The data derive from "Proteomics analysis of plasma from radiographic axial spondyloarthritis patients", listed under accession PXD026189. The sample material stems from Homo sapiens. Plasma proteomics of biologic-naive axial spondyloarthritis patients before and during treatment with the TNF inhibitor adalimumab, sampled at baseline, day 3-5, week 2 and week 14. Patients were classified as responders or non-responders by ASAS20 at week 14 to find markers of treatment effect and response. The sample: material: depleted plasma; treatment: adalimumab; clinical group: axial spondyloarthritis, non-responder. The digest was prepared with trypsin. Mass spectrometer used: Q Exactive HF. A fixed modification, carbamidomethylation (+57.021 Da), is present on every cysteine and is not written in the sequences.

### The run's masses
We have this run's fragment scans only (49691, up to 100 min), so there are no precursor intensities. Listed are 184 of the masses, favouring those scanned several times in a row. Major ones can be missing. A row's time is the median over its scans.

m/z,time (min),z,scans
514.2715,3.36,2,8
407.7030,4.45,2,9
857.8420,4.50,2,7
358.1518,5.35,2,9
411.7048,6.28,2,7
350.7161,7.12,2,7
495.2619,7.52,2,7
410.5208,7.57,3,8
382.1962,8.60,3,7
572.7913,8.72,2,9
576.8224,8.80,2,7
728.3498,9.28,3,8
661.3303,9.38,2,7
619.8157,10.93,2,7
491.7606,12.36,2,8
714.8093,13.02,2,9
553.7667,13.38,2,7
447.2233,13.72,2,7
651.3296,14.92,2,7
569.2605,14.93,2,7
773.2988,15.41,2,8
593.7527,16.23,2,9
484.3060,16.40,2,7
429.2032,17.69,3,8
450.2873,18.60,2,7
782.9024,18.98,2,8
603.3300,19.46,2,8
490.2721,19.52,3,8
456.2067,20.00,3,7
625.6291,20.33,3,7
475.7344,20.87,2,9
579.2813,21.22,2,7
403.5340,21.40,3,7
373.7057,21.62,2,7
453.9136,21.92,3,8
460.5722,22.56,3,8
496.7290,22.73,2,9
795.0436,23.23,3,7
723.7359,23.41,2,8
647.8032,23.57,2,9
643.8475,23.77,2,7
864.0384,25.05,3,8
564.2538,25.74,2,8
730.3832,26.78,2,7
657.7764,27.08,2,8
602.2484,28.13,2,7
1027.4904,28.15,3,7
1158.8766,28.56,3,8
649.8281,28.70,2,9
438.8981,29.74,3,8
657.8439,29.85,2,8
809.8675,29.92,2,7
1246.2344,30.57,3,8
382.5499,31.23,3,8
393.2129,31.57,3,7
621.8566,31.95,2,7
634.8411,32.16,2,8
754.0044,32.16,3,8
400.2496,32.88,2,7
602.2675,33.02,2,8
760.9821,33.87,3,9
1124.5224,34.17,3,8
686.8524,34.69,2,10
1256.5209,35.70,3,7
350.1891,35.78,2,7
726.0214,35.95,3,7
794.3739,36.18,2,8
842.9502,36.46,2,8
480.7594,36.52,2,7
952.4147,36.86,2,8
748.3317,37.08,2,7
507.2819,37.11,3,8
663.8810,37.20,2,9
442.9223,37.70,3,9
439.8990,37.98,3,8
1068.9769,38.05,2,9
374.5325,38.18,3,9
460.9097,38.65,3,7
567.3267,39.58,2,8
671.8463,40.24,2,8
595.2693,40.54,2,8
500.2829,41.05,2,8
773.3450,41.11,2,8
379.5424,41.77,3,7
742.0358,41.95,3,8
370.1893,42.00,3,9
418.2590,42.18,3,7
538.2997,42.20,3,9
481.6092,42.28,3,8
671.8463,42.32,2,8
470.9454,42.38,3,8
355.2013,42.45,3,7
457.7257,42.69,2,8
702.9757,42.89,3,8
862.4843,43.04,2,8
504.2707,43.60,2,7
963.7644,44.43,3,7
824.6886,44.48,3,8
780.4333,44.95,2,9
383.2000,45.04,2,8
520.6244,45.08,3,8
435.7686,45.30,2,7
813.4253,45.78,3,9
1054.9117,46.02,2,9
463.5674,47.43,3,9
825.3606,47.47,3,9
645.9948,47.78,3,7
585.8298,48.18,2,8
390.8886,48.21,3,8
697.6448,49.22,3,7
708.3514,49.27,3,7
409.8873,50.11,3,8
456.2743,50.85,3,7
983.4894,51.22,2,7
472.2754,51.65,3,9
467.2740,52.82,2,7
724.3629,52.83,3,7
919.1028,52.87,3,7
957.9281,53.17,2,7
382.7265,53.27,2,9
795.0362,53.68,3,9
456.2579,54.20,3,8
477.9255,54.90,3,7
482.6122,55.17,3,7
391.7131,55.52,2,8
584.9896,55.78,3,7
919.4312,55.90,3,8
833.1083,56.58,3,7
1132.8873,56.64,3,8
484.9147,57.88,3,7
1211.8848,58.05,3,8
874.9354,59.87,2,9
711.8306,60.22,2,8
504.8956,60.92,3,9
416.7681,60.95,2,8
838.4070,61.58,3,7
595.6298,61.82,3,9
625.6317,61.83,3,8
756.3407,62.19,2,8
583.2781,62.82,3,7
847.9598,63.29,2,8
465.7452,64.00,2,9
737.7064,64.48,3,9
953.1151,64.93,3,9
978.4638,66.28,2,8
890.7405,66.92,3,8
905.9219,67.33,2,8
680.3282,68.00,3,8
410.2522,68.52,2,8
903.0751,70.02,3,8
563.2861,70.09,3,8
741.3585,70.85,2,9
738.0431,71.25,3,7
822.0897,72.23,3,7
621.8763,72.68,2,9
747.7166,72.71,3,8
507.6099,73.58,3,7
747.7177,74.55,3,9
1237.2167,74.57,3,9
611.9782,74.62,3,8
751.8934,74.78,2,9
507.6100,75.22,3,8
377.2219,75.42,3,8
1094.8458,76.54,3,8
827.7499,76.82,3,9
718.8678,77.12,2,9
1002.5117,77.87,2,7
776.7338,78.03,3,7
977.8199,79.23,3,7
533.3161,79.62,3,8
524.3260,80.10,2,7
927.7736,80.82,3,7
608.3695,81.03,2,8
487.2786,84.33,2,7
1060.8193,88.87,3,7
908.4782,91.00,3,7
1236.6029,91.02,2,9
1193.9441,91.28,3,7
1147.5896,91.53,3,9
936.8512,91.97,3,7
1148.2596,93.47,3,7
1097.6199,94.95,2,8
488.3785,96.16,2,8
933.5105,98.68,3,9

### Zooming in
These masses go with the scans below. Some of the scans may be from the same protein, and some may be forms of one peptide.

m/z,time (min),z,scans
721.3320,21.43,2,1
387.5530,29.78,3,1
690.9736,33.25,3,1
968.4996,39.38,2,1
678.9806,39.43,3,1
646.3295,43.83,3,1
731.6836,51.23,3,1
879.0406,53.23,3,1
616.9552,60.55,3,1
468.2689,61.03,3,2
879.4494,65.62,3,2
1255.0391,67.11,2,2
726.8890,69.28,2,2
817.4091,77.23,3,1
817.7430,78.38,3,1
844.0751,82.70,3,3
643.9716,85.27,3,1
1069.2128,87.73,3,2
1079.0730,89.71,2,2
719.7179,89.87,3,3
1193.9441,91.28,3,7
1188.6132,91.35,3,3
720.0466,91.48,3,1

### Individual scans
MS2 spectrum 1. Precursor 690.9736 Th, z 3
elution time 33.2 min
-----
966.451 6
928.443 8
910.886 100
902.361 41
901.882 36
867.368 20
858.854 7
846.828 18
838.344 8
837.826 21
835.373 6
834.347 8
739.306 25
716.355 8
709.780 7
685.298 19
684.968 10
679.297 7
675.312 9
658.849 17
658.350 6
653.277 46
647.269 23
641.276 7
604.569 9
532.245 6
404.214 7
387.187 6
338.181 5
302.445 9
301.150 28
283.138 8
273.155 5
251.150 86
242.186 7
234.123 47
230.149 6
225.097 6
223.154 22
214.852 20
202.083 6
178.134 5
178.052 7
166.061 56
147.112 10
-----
First choice: no peptide assigned

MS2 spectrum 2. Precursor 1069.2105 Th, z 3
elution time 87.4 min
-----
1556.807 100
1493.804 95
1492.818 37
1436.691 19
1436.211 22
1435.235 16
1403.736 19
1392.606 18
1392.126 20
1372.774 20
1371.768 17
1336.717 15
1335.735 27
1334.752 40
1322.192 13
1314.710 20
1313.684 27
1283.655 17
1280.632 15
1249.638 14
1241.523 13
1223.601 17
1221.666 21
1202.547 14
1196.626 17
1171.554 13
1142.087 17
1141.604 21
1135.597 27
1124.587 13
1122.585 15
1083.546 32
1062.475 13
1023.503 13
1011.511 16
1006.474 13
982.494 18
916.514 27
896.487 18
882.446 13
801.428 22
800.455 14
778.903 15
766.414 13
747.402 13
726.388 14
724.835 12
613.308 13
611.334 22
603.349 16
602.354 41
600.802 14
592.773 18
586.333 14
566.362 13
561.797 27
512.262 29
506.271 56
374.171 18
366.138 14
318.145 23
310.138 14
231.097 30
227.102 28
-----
First choice: FSTPEFTILNTFHIPSFTIDFVEM(ox)KVK selected as M+1
Confidence: likely, 65%
Other possibilities: FSTPEFTILN(deam)TFHIPSFTIDFVEM(ox)KVK (unlikely, 15%)
Peak labels under the best match: 318.145 b3-H2O | 374.171 int(PEF) | 506.271 y8++ | 778.903 y13++ | 896.487 y7 | 1011.511 y8 | 1124.587 y9 | 1141.604 y19++ | 1313.684 y22-NH3++ | 1322.192 y22++ | 1435.235 y24++ | 1556.807 y13

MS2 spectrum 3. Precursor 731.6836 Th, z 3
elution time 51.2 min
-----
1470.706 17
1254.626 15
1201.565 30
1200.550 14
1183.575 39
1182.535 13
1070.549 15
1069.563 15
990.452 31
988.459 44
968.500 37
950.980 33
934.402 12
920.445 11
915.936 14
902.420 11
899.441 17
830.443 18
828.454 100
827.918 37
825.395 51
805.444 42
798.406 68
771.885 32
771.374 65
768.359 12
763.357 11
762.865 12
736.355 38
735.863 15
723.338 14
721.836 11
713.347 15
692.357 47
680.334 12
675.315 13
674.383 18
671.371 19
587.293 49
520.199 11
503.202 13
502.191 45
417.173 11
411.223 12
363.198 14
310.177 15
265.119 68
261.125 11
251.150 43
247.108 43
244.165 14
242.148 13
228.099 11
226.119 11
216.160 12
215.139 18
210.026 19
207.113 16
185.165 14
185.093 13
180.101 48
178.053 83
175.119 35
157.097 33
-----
First choice: EYSGTIASEANTYLNSKSTR selected as M+1
Confidence: likely, 80%
Peak labels: 175.119 y1 | 265.119 a2 | 363.198 y3 | 520.199 b5-H2O | 692.357 y6 | 735.863 y13++ | 762.865 y14-NH3++ | 771.374 y14++ | 805.444 y7 | 827.918 y15++ | 968.500 y8 | 1069.563 y9 | 1183.575 y10 | 1254.626 y11 | 1470.706 y13

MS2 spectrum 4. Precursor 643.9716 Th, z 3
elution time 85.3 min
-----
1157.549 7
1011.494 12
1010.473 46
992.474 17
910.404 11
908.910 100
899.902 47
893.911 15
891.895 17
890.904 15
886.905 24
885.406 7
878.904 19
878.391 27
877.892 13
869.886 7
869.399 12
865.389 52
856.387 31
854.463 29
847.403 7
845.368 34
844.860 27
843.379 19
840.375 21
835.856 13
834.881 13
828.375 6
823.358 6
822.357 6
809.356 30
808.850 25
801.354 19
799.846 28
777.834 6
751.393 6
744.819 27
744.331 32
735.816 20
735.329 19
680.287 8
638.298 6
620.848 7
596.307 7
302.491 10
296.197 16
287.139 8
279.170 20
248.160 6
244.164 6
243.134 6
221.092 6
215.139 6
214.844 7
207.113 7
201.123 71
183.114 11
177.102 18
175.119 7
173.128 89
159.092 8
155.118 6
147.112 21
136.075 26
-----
First choice: LSLESLTSYFSIESSTK plus a calcium ion in place of two protons (+37.947 Da), site not determined
Confidence: possible, 40%
Peak labels: 136.075 immonium Y | 147.112 y1 | 159.092 y3-H2O++ | 173.128 a2 | 183.114 b2-H2O | 201.123 b2 | 215.139 int(LT) | 243.134 int(IE) | 248.160 y2 | 296.197 b3-H2O | 638.298 parent-NH3+++ | 799.846 y14-H2O++ | 808.850 y14++ | 809.356 y14++ isotope | 856.387 y15-H2O++ | 865.389 y15++ | 869.399 b8 | 899.902 y16-H2O++ | 908.910 y16++

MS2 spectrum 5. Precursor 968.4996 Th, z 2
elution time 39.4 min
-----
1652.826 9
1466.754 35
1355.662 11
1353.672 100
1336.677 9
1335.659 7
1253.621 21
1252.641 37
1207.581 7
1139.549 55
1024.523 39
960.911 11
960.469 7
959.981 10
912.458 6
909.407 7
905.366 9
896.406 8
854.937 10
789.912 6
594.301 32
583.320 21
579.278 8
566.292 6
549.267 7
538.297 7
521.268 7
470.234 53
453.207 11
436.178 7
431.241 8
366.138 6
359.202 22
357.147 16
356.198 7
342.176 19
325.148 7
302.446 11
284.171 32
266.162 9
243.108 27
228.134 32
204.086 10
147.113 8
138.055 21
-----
First choice: INNQLTLDSNTKYFHK
Confidence: confident, 99%
Peak labels: 147.113 y1 | 228.134 b2 | 243.108 int(NQ) | 266.162 y2-H2O | 284.171 y2 | 325.148 b3-NH3 | 342.176 b3 | 431.241 y3 | 453.207 b4-NH3 | 470.234 b4 | 566.292 b5-NH3 | 583.320 b5 | 594.301 y4 | 854.937 y14++ | 959.981 parent-NH3++ | 1024.523 y8 | 1139.549 y9 | 1252.641 y10 | 1335.659 y11-H2O | 1353.672 y11 | 1466.754 y12 | 1652.826 b14

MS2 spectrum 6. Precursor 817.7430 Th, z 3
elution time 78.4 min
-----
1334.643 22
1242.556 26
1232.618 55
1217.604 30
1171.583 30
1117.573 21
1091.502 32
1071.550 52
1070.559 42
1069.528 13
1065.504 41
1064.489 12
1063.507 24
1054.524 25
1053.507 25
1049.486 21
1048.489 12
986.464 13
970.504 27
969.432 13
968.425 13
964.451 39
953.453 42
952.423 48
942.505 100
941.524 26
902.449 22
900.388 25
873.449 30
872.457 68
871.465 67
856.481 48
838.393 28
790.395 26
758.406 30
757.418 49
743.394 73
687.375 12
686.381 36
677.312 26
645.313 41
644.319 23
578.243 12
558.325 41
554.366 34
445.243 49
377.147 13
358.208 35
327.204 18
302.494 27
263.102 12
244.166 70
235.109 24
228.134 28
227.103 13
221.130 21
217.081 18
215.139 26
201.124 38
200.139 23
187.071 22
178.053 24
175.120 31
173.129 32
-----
First choice: GESKLEVLNFDFQ(deam)ANAQLSNPK selected as M+1
Confidence: probable, 85%
Other possibilities: GESKLEVLNFDFQAN(deam)AQLSNPK selected as M+1 (unlikely, 5%)
Peak labels under the best match: 173.129 int(LS-CO) | 187.071 b2 | 200.139 int(LN-CO) | 201.124 int(LS) | 217.081 int(ES) | 228.134 int(LN) | 235.109 int(FD-CO) | 244.166 y2 | 263.102 int(FD) | 327.204 int(VLN) | 358.208 y3 | 377.147 int(NFD) | 445.243 y4 | 558.325 y5 | 644.319 b6 | 686.381 y6 | 743.394 b7 | 757.418 y7 | 790.395 b14++ | 838.393 b15-H2O++ | 856.481 b8 | 871.465 y8 | 942.505 y9 | 970.504 b9 | 1054.524 y10-NH3 | 1071.550 y10 | 1117.573 b10 | 1232.618 b11

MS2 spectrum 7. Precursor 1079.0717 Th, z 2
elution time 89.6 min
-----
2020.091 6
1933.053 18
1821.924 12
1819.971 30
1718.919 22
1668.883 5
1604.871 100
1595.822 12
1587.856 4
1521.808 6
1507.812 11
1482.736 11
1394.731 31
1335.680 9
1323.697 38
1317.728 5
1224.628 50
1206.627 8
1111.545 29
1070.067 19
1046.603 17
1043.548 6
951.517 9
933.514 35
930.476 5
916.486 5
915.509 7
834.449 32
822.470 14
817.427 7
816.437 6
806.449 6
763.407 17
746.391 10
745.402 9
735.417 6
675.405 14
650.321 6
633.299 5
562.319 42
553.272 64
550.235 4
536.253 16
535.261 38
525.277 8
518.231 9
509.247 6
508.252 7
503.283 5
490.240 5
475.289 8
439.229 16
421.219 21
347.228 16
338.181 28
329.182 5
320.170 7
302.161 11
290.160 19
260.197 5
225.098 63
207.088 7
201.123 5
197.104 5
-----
First choice: HSITNPLAVLCEFISQSIK
Confidence: confident, 99%
Peak labels: 197.104 a2 | 201.123 int(SI) | 207.088 b2-H2O | 225.098 b2 | 260.197 y2 | 320.170 b3-H2O | 329.182 int(ITN) | 338.181 b3 | 347.228 y3 | 421.219 b4-H2O | 439.229 b4 | 475.289 y4 | 525.277 a5 | 535.261 b5-H2O | 536.253 b5-NH3 | 550.235 int(LCEF) | 553.272 b5 | 562.319 y5 | 633.299 b6-NH3 | 650.321 b6 | 675.405 y6 | 735.417 a7 | 745.402 b7-H2O | 746.391 b7-NH3 | 763.407 b7 | 806.449 a8 | 816.437 b8-H2O | 817.427 b8-NH3 | 822.470 y7 | 834.449 b8 | 915.509 b9-H2O | 916.486 b9-NH3 | 933.514 b9 | 951.517 y8 | 1046.603 b10 | 1070.067 parent-H2O++ | 1111.545 y9 | 1206.627 b11 | 1224.628 y10 | 1323.697 y11 | 1335.680 b12 | 1394.731 y12 | 1482.736 b13 | 1507.812 y13 | 1587.856 y14-NH3 | 1595.822 b14 | 1604.871 y14 | 1718.919 y15 | 1819.971 y16 | 1933.053 y17 | 2020.091 y18

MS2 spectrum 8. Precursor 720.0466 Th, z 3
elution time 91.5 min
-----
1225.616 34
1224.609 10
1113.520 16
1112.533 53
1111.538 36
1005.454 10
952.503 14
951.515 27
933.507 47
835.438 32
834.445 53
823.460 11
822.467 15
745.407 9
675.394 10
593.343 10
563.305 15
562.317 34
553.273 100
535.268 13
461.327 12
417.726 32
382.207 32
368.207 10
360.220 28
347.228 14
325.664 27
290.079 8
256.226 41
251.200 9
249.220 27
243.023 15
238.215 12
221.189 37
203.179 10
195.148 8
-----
First choice: HSITNPLAVLCEFISQSIK selected as M+1
Confidence: possible, 45%
Other possibilities: HSITNPLAVLCEFISQ(deam)SIK (unlikely, 20%)
Peak labels under the best match: 290.079 int(CE) | 325.664 b6++ | 347.228 y3 | 382.207 b7++ | 417.726 b8++ | 553.273 b5 | 562.317 y5 | 675.394 y6 | 822.467 y7 | 834.445 b8 | 933.507 b9 | 951.515 y8 | 1111.538 y9 | 1112.533 y9 isotope | 1224.609 y10 | 1225.616 y10 isotope

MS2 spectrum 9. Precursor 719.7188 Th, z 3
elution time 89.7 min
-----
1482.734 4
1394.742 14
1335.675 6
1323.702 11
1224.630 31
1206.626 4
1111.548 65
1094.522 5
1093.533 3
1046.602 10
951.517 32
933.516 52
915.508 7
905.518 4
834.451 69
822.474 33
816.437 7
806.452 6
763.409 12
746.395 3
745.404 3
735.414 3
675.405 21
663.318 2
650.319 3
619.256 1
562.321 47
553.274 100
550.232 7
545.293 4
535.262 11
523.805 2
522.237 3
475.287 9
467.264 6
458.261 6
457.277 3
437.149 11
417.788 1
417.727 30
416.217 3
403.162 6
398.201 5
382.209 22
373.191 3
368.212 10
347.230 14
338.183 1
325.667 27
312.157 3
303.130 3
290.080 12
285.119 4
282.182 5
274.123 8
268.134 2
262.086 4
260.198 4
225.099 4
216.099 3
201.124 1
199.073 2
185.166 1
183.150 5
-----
The same neutral mass as scan 7, at another charge and at about the same time. Shared peaks include scan 7's y5, y6, y7, y8, y9, y10, y11 and y12.
First choice: HSITNPLAVLCEFISQSIK
Confidence: confident, 99%
Peak labels: 201.124 int(SI) | 216.099 int(TN) | 225.099 b2 | 260.198 y2 | 262.086 int(CE-CO) | 268.134 b5-H2O++ | 274.123 int(LC) | 282.182 int(PLA) | 285.119 int(SQS-H2O) | 290.080 int(CE) | 303.130 int(SQS) | 325.667 b6++ | 338.183 b3 | 347.230 y3 | 373.191 int(VLC) | 382.209 b7++ | 403.162 int(LCE) | 416.217 int(SITN) | 417.727 b8++ | 437.149 int(CEF) | 457.277 y4-H2O | 458.261 y4-NH3 | 467.264 b9++ | 475.287 y4 | 523.805 b10++ | 535.262 b5-H2O | 545.293 y5-NH3 | 550.232 int(LCEF) | 553.274 b5 | 562.321 y5 | 675.405 y6 | 735.414 a7 | 745.404 b7-H2O | 763.409 b7 | 806.452 a8 | 816.437 b8-H2O | 822.474 y7 | 834.451 b8 | 905.518 a9 | 915.508 b9-H2O | 933.516 b9 | 951.517 y8 | 1046.602 b10 | 1093.533 y9-H2O | 1094.522 y9-NH3 | 1111.548 y9 | 1206.626 b11 | 1224.630 y10 | 1323.702 y11 | 1335.675 b12 | 1394.742 y12 | 1482.734 b13

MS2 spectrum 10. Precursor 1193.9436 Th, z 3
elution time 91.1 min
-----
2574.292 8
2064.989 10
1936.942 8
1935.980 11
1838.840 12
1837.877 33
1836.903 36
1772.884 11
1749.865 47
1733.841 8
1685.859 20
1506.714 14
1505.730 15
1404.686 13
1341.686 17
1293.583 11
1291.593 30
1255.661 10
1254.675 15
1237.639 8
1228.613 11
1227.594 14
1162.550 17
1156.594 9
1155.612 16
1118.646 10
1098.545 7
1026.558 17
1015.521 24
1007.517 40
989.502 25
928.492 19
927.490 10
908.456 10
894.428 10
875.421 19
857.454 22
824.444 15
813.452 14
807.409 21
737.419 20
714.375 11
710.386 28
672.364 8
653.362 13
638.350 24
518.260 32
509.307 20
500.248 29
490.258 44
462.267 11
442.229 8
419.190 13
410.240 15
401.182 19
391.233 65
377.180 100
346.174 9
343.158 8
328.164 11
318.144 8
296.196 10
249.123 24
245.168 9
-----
First choice: TFQIPGYTVPVVNVEVSPFTIEM(ox)SAFGYVFPK
Confidence: confident, 99%
Peak labels: 249.123 b2 | 296.196 int(VPV) | 318.144 int(PGY) | 328.164 int(PFT-H2O) | 343.158 int(NVE) | 346.174 int(PFT) | 377.180 b3 | 391.233 y3 | 410.240 int(PVVN) | 419.190 int(PGYT) | 442.229 int(VNVE) | 462.267 a4 | 490.258 b4 | 509.307 int(PVVNV) | 518.260 int(PGYTV) | 638.350 int(PVVNVE) | 653.362 y5 | 710.386 y6 | 807.409 b7 | 857.454 y7 | 875.421 y15++ | 908.456 b8 | 928.492 y8 | 989.502 b9-H2O | 1007.517 b9 | 1015.521 y9 | 1162.550 y10 | 1227.594 y11-CH4SO | 1291.593 y11 | 1404.686 y12 | 1505.730 y13 | 1685.859 y15-CH4SO | 1749.865 y15 | 1772.884 y16-CH4SO | 1836.903 y16 | 2064.989 y18

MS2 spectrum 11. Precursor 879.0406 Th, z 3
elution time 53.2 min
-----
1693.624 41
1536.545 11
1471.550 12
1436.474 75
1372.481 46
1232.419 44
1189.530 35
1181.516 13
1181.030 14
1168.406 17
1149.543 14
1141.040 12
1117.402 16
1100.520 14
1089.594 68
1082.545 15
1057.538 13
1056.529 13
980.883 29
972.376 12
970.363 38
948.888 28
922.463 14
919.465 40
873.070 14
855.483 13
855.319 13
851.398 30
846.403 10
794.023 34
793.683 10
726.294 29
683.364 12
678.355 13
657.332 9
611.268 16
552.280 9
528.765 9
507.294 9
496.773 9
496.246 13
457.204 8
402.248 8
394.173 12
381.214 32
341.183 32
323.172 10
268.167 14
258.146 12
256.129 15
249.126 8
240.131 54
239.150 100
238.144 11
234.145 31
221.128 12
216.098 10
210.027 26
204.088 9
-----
First choice: GISTSAASPAVGTVGM(ox)DM(ox)DEDDDFSK
Confidence: probable, 90%
Peak labels: 234.145 y2 | 240.131 b3-H2O | 256.129 int(ASP) | 258.146 b3 | 268.167 int(PAV) | 341.183 b4-H2O | 381.214 y3 | 496.246 y4 | 611.268 y5 | 726.294 y6 | 948.888 y18-CH4SO++ | 970.363 y8 | 972.376 y18-NH3++ | 980.883 y18++ | 1082.545 b13-H2O | 1117.402 y9 | 1232.419 y10 | 1372.481 y12-CH4SO | 1436.474 y12 | 1471.550 y13-CH4SO | 1693.624 y15

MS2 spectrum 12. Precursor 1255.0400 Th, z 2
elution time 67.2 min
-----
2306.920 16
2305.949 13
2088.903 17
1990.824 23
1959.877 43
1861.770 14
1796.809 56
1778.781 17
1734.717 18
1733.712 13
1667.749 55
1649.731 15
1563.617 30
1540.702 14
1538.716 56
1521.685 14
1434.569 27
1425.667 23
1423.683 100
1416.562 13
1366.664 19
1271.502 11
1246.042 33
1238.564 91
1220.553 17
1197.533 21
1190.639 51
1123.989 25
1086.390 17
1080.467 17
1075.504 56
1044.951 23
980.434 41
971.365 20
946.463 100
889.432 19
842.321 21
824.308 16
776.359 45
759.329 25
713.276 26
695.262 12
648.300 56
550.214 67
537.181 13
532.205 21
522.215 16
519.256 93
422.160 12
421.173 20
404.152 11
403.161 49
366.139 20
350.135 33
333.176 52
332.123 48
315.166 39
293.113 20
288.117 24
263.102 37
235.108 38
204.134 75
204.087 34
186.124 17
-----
First choice: DFSAEYEEDGKYEGLQEWEGK
Confidence: confident, 99%
Peak labels: 186.124 y2-H2O | 204.134 y2 | 235.108 a2 | 263.102 b2 | 288.117 int(SAE) | 293.113 int(EY) | 315.166 y3-H2O | 332.123 b3-H2O | 333.176 y3 | 350.135 b3 | 403.161 b4-H2O | 421.173 b4 | 519.256 y4 | 532.205 b5-H2O | 537.181 int(YEED) | 550.214 b5 | 648.300 y5 | 695.262 b6-H2O | 713.276 b6 | 759.329 y6-NH3 | 776.359 y6 | 824.308 b7-H2O | 842.321 b7 | 889.432 y7 | 946.463 y8 | 971.365 b8 | 980.434 y16++ | 1044.951 y17++ | 1075.504 y9 | 1080.467 y18++ | 1086.390 b9 | 1123.989 y19++ | 1197.533 y20++ | 1220.553 y10-H2O | 1238.564 y10 | 1246.042 parent-H2O++ | 1271.502 b11 | 1366.664 y11 | 1416.562 b12-H2O | 1423.683 y12 | 1434.569 b12 | 1521.685 y13-NH3 | 1538.716 y13 | 1563.617 b13 | 1649.731 y14-H2O | 1667.749 y14 | 1733.712 b15 | 1734.717 b15 isotope | 1778.781 y15-H2O | 1796.809 y15 | 1861.770 b16 | 1959.877 y16 | 1990.824 b17 | 2088.903 y17 | 2305.949 b19

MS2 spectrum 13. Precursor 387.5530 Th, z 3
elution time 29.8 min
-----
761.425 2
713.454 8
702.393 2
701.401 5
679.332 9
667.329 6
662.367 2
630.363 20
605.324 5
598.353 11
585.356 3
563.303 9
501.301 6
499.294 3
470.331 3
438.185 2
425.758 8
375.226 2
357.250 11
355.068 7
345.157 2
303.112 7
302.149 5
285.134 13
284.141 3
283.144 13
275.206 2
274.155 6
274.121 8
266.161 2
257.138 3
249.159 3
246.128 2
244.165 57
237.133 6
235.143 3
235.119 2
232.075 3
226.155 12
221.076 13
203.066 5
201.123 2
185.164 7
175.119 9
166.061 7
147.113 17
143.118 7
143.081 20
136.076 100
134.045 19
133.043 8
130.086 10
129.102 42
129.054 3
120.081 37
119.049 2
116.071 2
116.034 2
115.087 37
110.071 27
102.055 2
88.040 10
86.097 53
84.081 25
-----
First choice: YFHKLN(deam)IPK
Confidence: probable, 95%
Peak labels: 84.081 immonium K-NH3 | 86.097 immonium L/I | 110.071 immonium H | 120.081 immonium F | 129.102 y1-H2O | 130.086 y1-NH3 | 136.076 immonium Y | 147.113 y1 | 226.155 y2-H2O | 244.165 y2 | 257.138 int(FH-CO) | 266.161 int(HK) | 283.144 a2 | 285.134 int(FH) | 357.250 y3 | 425.758 y7++ | 499.294 y8++ | 585.356 y5 | 713.454 y6

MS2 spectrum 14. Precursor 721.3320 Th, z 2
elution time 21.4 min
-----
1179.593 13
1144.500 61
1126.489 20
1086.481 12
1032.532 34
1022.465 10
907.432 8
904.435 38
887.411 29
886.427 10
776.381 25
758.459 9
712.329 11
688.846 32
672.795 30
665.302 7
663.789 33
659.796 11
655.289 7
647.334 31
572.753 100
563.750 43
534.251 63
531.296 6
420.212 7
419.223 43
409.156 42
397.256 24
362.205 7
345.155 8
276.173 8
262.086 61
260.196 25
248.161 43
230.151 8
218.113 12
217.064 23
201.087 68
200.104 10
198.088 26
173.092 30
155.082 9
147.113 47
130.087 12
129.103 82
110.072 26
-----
First choice: M(ox)NFKQELN(deam)GNTK selected as M+1
Confidence: probable, 90%
Peak labels: 129.103 y1-H2O | 130.087 y1-NH3 | 147.113 y1 | 198.088 b2-CH4SO | 230.151 y2-H2O | 248.161 y2 | 262.086 b2 | 276.173 int(FK) | 345.155 b3-CH4SO | 362.205 y3 | 409.156 b3 | 419.223 y4 | 534.251 y5 | 647.334 y6 | 665.302 b5 | 688.846 parent-CH4SO++ | 712.329 parent-NH3++ | 776.381 y7 | 886.427 y8-H2O | 887.411 y8-NH3 | 904.435 y8 | 907.432 b7 | 1022.465 b8 | 1032.532 y9 | 1179.593 y10

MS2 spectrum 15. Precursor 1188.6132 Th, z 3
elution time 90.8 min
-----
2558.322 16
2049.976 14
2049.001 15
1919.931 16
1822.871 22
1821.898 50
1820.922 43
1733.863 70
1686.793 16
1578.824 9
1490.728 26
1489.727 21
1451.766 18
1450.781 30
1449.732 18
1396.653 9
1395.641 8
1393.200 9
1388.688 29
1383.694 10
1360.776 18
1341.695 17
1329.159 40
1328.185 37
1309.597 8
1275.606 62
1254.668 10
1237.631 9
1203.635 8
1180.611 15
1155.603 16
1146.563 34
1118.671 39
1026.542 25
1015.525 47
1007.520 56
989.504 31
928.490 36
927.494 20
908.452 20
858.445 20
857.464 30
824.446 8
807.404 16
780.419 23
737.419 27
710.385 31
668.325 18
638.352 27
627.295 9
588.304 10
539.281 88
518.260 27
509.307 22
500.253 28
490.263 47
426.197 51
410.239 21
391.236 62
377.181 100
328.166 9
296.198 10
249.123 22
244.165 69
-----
Relative to scan 10, this peptide measures about 15.99 Da lighter. Shared peaks include that scan's b7, b8, b9, y3, y6, y7, y8 and y9. Shifted by that mass: that scan's y10 to 1146.563, y11 to 1275.606, y12 to 1388.688, y13 to 1489.727, y15 to 1733.863.
First choice: TFQIPGYTVPVVNVEVSPFTIEMSAFGYVFPK
Confidence: confident, 99%
Peak labels: 244.165 y2 | 249.123 b2 | 296.198 int(VPV) | 377.181 b3 | 391.236 y3 | 410.239 int(PVVN) | 490.263 b4 | 509.307 int(PVVNV) | 518.260 int(PGYTV) | 588.304 int(PFTIE) | 638.352 int(PVVNVE) | 710.385 y6 | 807.404 b7 | 857.464 y7 | 908.452 b8 | 928.490 y8 | 989.504 b9-H2O | 1007.520 b9 | 1015.525 y9 | 1146.563 y10 | 1203.635 b11 | 1275.606 y11 | 1388.688 y12 | 1489.727 y13 | 1490.728 y13 isotope | 1733.863 y15 | 2049.001 y18

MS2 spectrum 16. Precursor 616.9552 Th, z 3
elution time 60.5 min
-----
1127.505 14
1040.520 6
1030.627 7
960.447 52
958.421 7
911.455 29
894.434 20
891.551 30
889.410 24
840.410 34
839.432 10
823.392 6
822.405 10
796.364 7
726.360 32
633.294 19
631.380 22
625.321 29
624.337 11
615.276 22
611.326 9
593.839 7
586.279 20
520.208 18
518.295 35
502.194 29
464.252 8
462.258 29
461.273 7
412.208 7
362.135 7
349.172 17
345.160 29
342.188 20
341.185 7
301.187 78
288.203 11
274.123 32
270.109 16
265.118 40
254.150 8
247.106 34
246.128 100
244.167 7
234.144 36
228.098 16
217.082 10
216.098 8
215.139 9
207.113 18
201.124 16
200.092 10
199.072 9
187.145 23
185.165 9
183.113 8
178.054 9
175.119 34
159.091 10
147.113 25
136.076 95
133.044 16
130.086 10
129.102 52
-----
First choice: EYSGTIASEANTYLN(deam)SK
Confidence: confident, 98%
Peak labels: 129.102 y1-H2O | 130.086 y1-NH3 | 136.076 immonium Y | 147.113 y1 | 234.144 y2 | 265.118 a2 | 349.172 y3 | 362.135 b3-H2O | 462.258 y4 | 520.208 b5-H2O | 625.321 y5 | 633.294 b6-H2O | 726.360 y6 | 822.405 y7-H2O | 823.392 y7-NH3 | 840.410 y7 | 894.434 y8-NH3 | 911.455 y8 | 1127.505 y10

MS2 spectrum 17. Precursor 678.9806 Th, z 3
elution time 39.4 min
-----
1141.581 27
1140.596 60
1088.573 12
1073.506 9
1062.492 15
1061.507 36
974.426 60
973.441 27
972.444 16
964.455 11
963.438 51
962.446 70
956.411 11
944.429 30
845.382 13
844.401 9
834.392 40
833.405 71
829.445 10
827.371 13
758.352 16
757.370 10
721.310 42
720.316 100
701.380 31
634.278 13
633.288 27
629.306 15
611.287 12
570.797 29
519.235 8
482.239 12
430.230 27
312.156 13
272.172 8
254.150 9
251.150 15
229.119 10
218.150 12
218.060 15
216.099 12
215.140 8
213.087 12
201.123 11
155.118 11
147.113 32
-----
First choice: IHSGSFQ(deam)SQ(deam)VELSNDQEK
Confidence: probable, 95%
Peak labels: 147.113 y1 | 201.123 int(LS) | 229.119 int(Q(deam)V) | 251.150 b2 | 482.239 b5 | 519.235 y4 | 611.287 b6-H2O | 629.306 b6 | 633.288 y5 | 720.316 y6 | 758.352 b7 | 827.371 b8-H2O | 833.405 y7 | 845.382 b8 | 944.429 y8-H2O | 956.411 b9-H2O | 962.446 y8 | 974.426 b9 | 1061.507 y9 | 1073.506 b10

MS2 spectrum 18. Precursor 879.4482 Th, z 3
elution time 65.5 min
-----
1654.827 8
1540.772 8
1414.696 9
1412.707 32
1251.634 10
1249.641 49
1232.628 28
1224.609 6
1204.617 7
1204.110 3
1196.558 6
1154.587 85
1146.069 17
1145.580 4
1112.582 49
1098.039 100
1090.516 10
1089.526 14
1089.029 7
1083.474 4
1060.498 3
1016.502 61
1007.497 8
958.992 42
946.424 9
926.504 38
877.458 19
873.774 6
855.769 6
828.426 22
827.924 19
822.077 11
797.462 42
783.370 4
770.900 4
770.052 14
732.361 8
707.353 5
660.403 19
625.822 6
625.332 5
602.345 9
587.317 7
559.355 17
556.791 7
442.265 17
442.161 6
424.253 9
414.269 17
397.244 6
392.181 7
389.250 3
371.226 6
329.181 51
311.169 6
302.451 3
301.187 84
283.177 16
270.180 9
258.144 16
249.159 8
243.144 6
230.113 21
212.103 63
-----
First choice: ATGVLYDYVNKYHWEHTGLTLR
Confidence: confident, 99%
Peak labels: 212.103 b3-H2O | 230.113 b3 | 243.144 int(NK) | 258.144 int(TGV) | 270.180 int(GVL) | 301.187 a4 | 311.169 b4-H2O | 329.181 b4 | 371.226 int(TGVL) | 389.250 y3 | 392.181 int(LYD) | 414.269 a5 | 424.253 b5-H2O | 442.161 int(YDY) | 442.265 b5 | 556.791 y9++ | 559.355 y5 | 587.317 b6-H2O | 660.403 y6 | 770.900 y12++ | 797.462 y7 | 827.924 y13++ | 828.426 y13++ isotope | 855.769 y21+++ | 873.774 parent-NH3+++ | 877.458 y14++ | 926.504 y8 | 958.992 y15++ | 1007.497 y16-H2O++ | 1016.502 y16++ | 1089.029 y17-H2O++ | 1089.526 y17-NH3++ | 1098.039 y17++ | 1112.582 y9 | 1145.580 y18-H2O++ | 1146.069 y18-NH3++ | 1154.587 y18++ | 1204.110 y19++ | 1204.617 y19++ isotope | 1232.628 y20++ | 1249.641 y10 | 1412.707 y11 | 1654.827 y13

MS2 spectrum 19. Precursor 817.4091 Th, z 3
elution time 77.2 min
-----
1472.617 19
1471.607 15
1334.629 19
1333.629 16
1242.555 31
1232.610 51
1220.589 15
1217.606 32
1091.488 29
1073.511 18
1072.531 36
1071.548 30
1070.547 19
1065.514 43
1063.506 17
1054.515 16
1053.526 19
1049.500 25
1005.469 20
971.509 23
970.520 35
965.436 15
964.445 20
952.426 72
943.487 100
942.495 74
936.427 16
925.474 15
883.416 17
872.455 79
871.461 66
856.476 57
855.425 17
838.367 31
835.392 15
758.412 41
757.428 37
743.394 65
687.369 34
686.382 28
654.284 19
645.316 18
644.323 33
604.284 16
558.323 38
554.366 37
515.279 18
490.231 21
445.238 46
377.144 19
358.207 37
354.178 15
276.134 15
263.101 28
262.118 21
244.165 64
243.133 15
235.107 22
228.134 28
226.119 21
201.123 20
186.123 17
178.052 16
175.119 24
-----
First choice: GESKLEVLNFDFQANAQ(deam)LSNPK
Confidence: unlikely, 35%
Other possibilities: GESKLEVLNFDFQAN(deam)AQLSNPK (unlikely, 30%); GESKLEVLNFDFQ(deam)ANAQLSNPK (unlikely, 25%)
Peak labels under the best match: 201.123 int(LS) | 228.134 int(LN) | 235.107 int(FD-CO) | 243.133 int(LE) | 244.165 y2 | 262.118 int(NF) | 263.101 int(FD) | 276.134 int(FQ) | 358.207 y3 | 377.144 int(NFD) | 445.238 y4 | 490.231 int(LNFD) | 515.279 b5 | 558.323 y5 | 644.323 b6 | 687.369 y6 | 743.394 b7 | 758.412 y7 | 855.425 y8-NH3 | 856.476 b8 | 872.455 y8 | 925.474 y9-H2O | 943.487 y9 | 970.520 b9 | 1053.526 y10-H2O | 1054.515 y10-NH3 | 1071.548 y10 | 1232.610 b11 | 1333.629 y12 | 1334.629 y12 isotope

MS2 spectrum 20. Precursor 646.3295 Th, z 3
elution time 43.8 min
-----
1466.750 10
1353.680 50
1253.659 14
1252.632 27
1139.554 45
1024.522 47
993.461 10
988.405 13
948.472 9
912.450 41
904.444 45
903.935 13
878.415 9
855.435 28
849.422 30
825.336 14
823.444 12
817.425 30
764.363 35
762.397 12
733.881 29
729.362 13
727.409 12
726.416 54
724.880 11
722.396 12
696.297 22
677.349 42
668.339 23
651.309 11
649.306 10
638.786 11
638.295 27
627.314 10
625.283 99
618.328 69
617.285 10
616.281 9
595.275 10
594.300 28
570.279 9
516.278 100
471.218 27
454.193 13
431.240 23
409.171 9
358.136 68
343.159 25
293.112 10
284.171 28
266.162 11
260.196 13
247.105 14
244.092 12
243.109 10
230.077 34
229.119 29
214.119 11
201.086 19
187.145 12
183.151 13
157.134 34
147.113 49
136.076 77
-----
Compared with scan 5, the neutral mass is about 0.98 Da heavier. Recurring here: that scan's y2, y3, y4, y8, y9, y10, y11 and y12. Moved by the same mass: that scan's b2 to 229.119, b3 to 343.159, b4 to 471.218.
First choice: IN(deam)NQLTLDSNTKYFHK
Confidence: probable, 95%
Peak labels: 136.076 immonium Y | 147.113 y1 | 229.119 b2 | 230.077 int(N(deam)N) | 243.109 int(NQ) | 266.162 y2-H2O | 284.171 y2 | 343.159 b3 | 358.136 int(N(deam)NQ) | 431.240 y3 | 454.193 b4-NH3 | 471.218 b4 | 570.279 y9++ | 594.300 y4 | 668.339 y11-H2O++ | 677.349 y11++ | 722.396 y5 | 724.880 y12-H2O++ | 733.881 y12++ | 823.444 y6 | 903.935 y15-NH3++ | 912.450 y15++ | 1024.522 y8 | 1139.554 y9 | 1252.632 y10 | 1353.680 y11 | 1466.750 y12

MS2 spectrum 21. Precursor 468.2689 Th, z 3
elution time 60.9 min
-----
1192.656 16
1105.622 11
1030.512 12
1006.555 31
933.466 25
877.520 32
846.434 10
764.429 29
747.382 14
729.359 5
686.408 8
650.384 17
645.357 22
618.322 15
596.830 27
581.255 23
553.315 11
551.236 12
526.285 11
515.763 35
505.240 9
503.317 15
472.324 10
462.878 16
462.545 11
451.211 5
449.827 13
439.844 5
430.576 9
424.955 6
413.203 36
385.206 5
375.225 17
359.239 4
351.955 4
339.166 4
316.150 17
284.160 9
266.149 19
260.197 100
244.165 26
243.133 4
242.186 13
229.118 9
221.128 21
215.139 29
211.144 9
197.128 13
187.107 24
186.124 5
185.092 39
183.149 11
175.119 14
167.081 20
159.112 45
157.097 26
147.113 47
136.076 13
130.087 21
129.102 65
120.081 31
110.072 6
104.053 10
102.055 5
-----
First choice: IPSVQ(deam)INFKDLK
Confidence: confident, 99%
Peak labels: 120.081 immonium F | 129.102 y1-H2O | 130.087 y1-NH3 | 147.113 y1 | 183.149 a2 | 211.144 b2 | 242.186 y2-H2O | 260.197 y2 | 266.149 int(PSV-H2O) | 284.160 int(PSV) | 316.150 int(SVQ(deam)) | 375.225 y3 | 413.203 int(PSVQ(deam)) | 430.576 y11+++ | 503.317 y4 | 505.240 int(NFKD) | 526.285 b5 | 553.315 y9++ | 596.830 y10++ | 645.357 y11++ | 650.384 y5 | 764.429 y6 | 877.520 y7 | 1006.555 y8 | 1105.622 y9 | 1192.656 y10

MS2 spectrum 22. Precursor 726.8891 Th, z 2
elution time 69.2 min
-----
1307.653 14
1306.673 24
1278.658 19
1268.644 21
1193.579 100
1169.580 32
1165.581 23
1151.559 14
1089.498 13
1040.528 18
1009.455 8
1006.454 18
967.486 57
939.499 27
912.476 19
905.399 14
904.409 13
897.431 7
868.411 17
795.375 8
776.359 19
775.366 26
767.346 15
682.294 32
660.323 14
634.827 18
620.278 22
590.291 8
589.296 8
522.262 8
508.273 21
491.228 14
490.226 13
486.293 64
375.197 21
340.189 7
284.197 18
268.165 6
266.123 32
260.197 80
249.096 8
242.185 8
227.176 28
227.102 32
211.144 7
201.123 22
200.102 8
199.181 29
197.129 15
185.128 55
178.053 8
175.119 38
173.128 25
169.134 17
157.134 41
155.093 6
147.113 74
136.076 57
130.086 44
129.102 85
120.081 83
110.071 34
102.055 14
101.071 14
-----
First choice: unassigned

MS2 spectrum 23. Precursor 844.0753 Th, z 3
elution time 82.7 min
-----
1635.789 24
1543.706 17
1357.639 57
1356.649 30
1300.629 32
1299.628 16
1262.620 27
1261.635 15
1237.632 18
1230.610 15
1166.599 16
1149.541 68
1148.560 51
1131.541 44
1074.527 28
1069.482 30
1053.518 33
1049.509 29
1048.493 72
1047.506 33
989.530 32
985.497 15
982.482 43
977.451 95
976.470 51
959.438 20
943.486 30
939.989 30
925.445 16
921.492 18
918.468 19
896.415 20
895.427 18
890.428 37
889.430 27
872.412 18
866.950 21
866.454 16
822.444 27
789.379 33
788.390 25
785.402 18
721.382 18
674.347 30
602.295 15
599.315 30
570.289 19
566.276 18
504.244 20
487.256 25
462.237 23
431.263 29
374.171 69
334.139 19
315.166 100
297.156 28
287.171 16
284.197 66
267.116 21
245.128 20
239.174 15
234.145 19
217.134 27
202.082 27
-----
First choice: NSLFFSAQPFEITASTN(deam)NEGNLK
Confidence: probable, 90%
Peak labels: 202.082 b2 | 287.171 a3 | 297.156 b3-H2O | 315.166 b3 | 374.171 int(PFE) | 431.263 y4 | 462.237 b4 | 487.256 int(PFEI) | 566.276 y11-H2O++ | 674.347 y6 | 789.379 y7 | 872.412 y8-H2O | 890.428 y8 | 895.427 b8 | 959.438 y9-H2O | 977.451 y9 | 1048.493 y10 | 1131.541 y11-H2O | 1149.541 y11 | 1262.620 y12 | 1635.789 y15

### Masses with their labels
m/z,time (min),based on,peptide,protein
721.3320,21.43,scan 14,M(ox)NFKQELN(deam)GNTK selected as M+1,APOB
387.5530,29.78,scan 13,YFHKLN(deam)IPK,APOB
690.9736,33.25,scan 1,unassigned,-
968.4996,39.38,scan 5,INNQLTLDSNTKYFHK,APOB
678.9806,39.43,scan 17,IHSGSFQ(deam)SQ(deam)VELSNDQEK,APOB
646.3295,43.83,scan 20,IN(deam)NQLTLDSNTKYFHK,APOB
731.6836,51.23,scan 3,EYSGTIASEANTYLNSKSTR selected as M+1 (uncertain),"APOB, if the peptide is right"
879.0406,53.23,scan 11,GISTSAASPAVGTVGM(ox)DM(ox)DEDDDFSK,APOB
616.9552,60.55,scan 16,EYSGTIASEANTYLN(deam)SK,APOB
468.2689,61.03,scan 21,IPSVQ(deam)INFKDLK,APOB
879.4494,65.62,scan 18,ATGVLYDYVNKYHWEHTGLTLR,APOB
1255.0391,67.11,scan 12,DFSAEYEEDGKYEGLQEWEGK,APOB
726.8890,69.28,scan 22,unassigned,-
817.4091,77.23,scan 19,GESKLEVLNFDFQANAQ(deam)LSNPK (site uncertain),APOB
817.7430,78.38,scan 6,GESKLEVLNFDFQ(deam)ANAQLSNPK selected as M+1,APOB
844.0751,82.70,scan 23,NSLFFSAQPFEITASTN(deam)NEGNLK,APOB
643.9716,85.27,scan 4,"LSLESLTSYFSIESSTK, carrying a calcium ion in place of two protons (+37.947 Da) at an undetermined site (only a guess)","APOB, if the peptide is right"
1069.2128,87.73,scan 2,FSTPEFTILNTFHIPSFTIDFVEM(ox)KVK selected as M+1 (uncertain),"APOB, if the peptide is right"
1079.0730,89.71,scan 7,HSITNPLAVLCEFISQSIK,APOB
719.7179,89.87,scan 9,HSITNPLAVLCEFISQSIK,APOB
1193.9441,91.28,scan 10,TFQIPGYTVPVVNVEVSPFTIEM(ox)SAFGYVFPK,APOB
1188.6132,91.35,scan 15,TFQIPGYTVPVVNVEVSPFTIEMSAFGYVFPK,APOB
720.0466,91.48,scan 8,HSITNPLAVLCEFISQSIK selected as M+1 (only a guess),"APOB, if the peptide is right"

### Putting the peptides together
- Scans 5, 6, 7, 9, 10, 11, 12, 13, 14, 15, 16, 17, 18, 19, 20, 21 and 23: 13 peptides of Apolipoprotein B-100 (APOB, P04114). These scans cover residues 2626-2637, 2797-2818, 2877-2897, 3035-3057, 3184-3202, 3245-3276, 3438-3449, 3508-3524, 3639-3656, 3953-3973, 3996-4021 and 4077-4098 of its 4563 residues. Scans 2, 3, 4 and 8 may belong here too.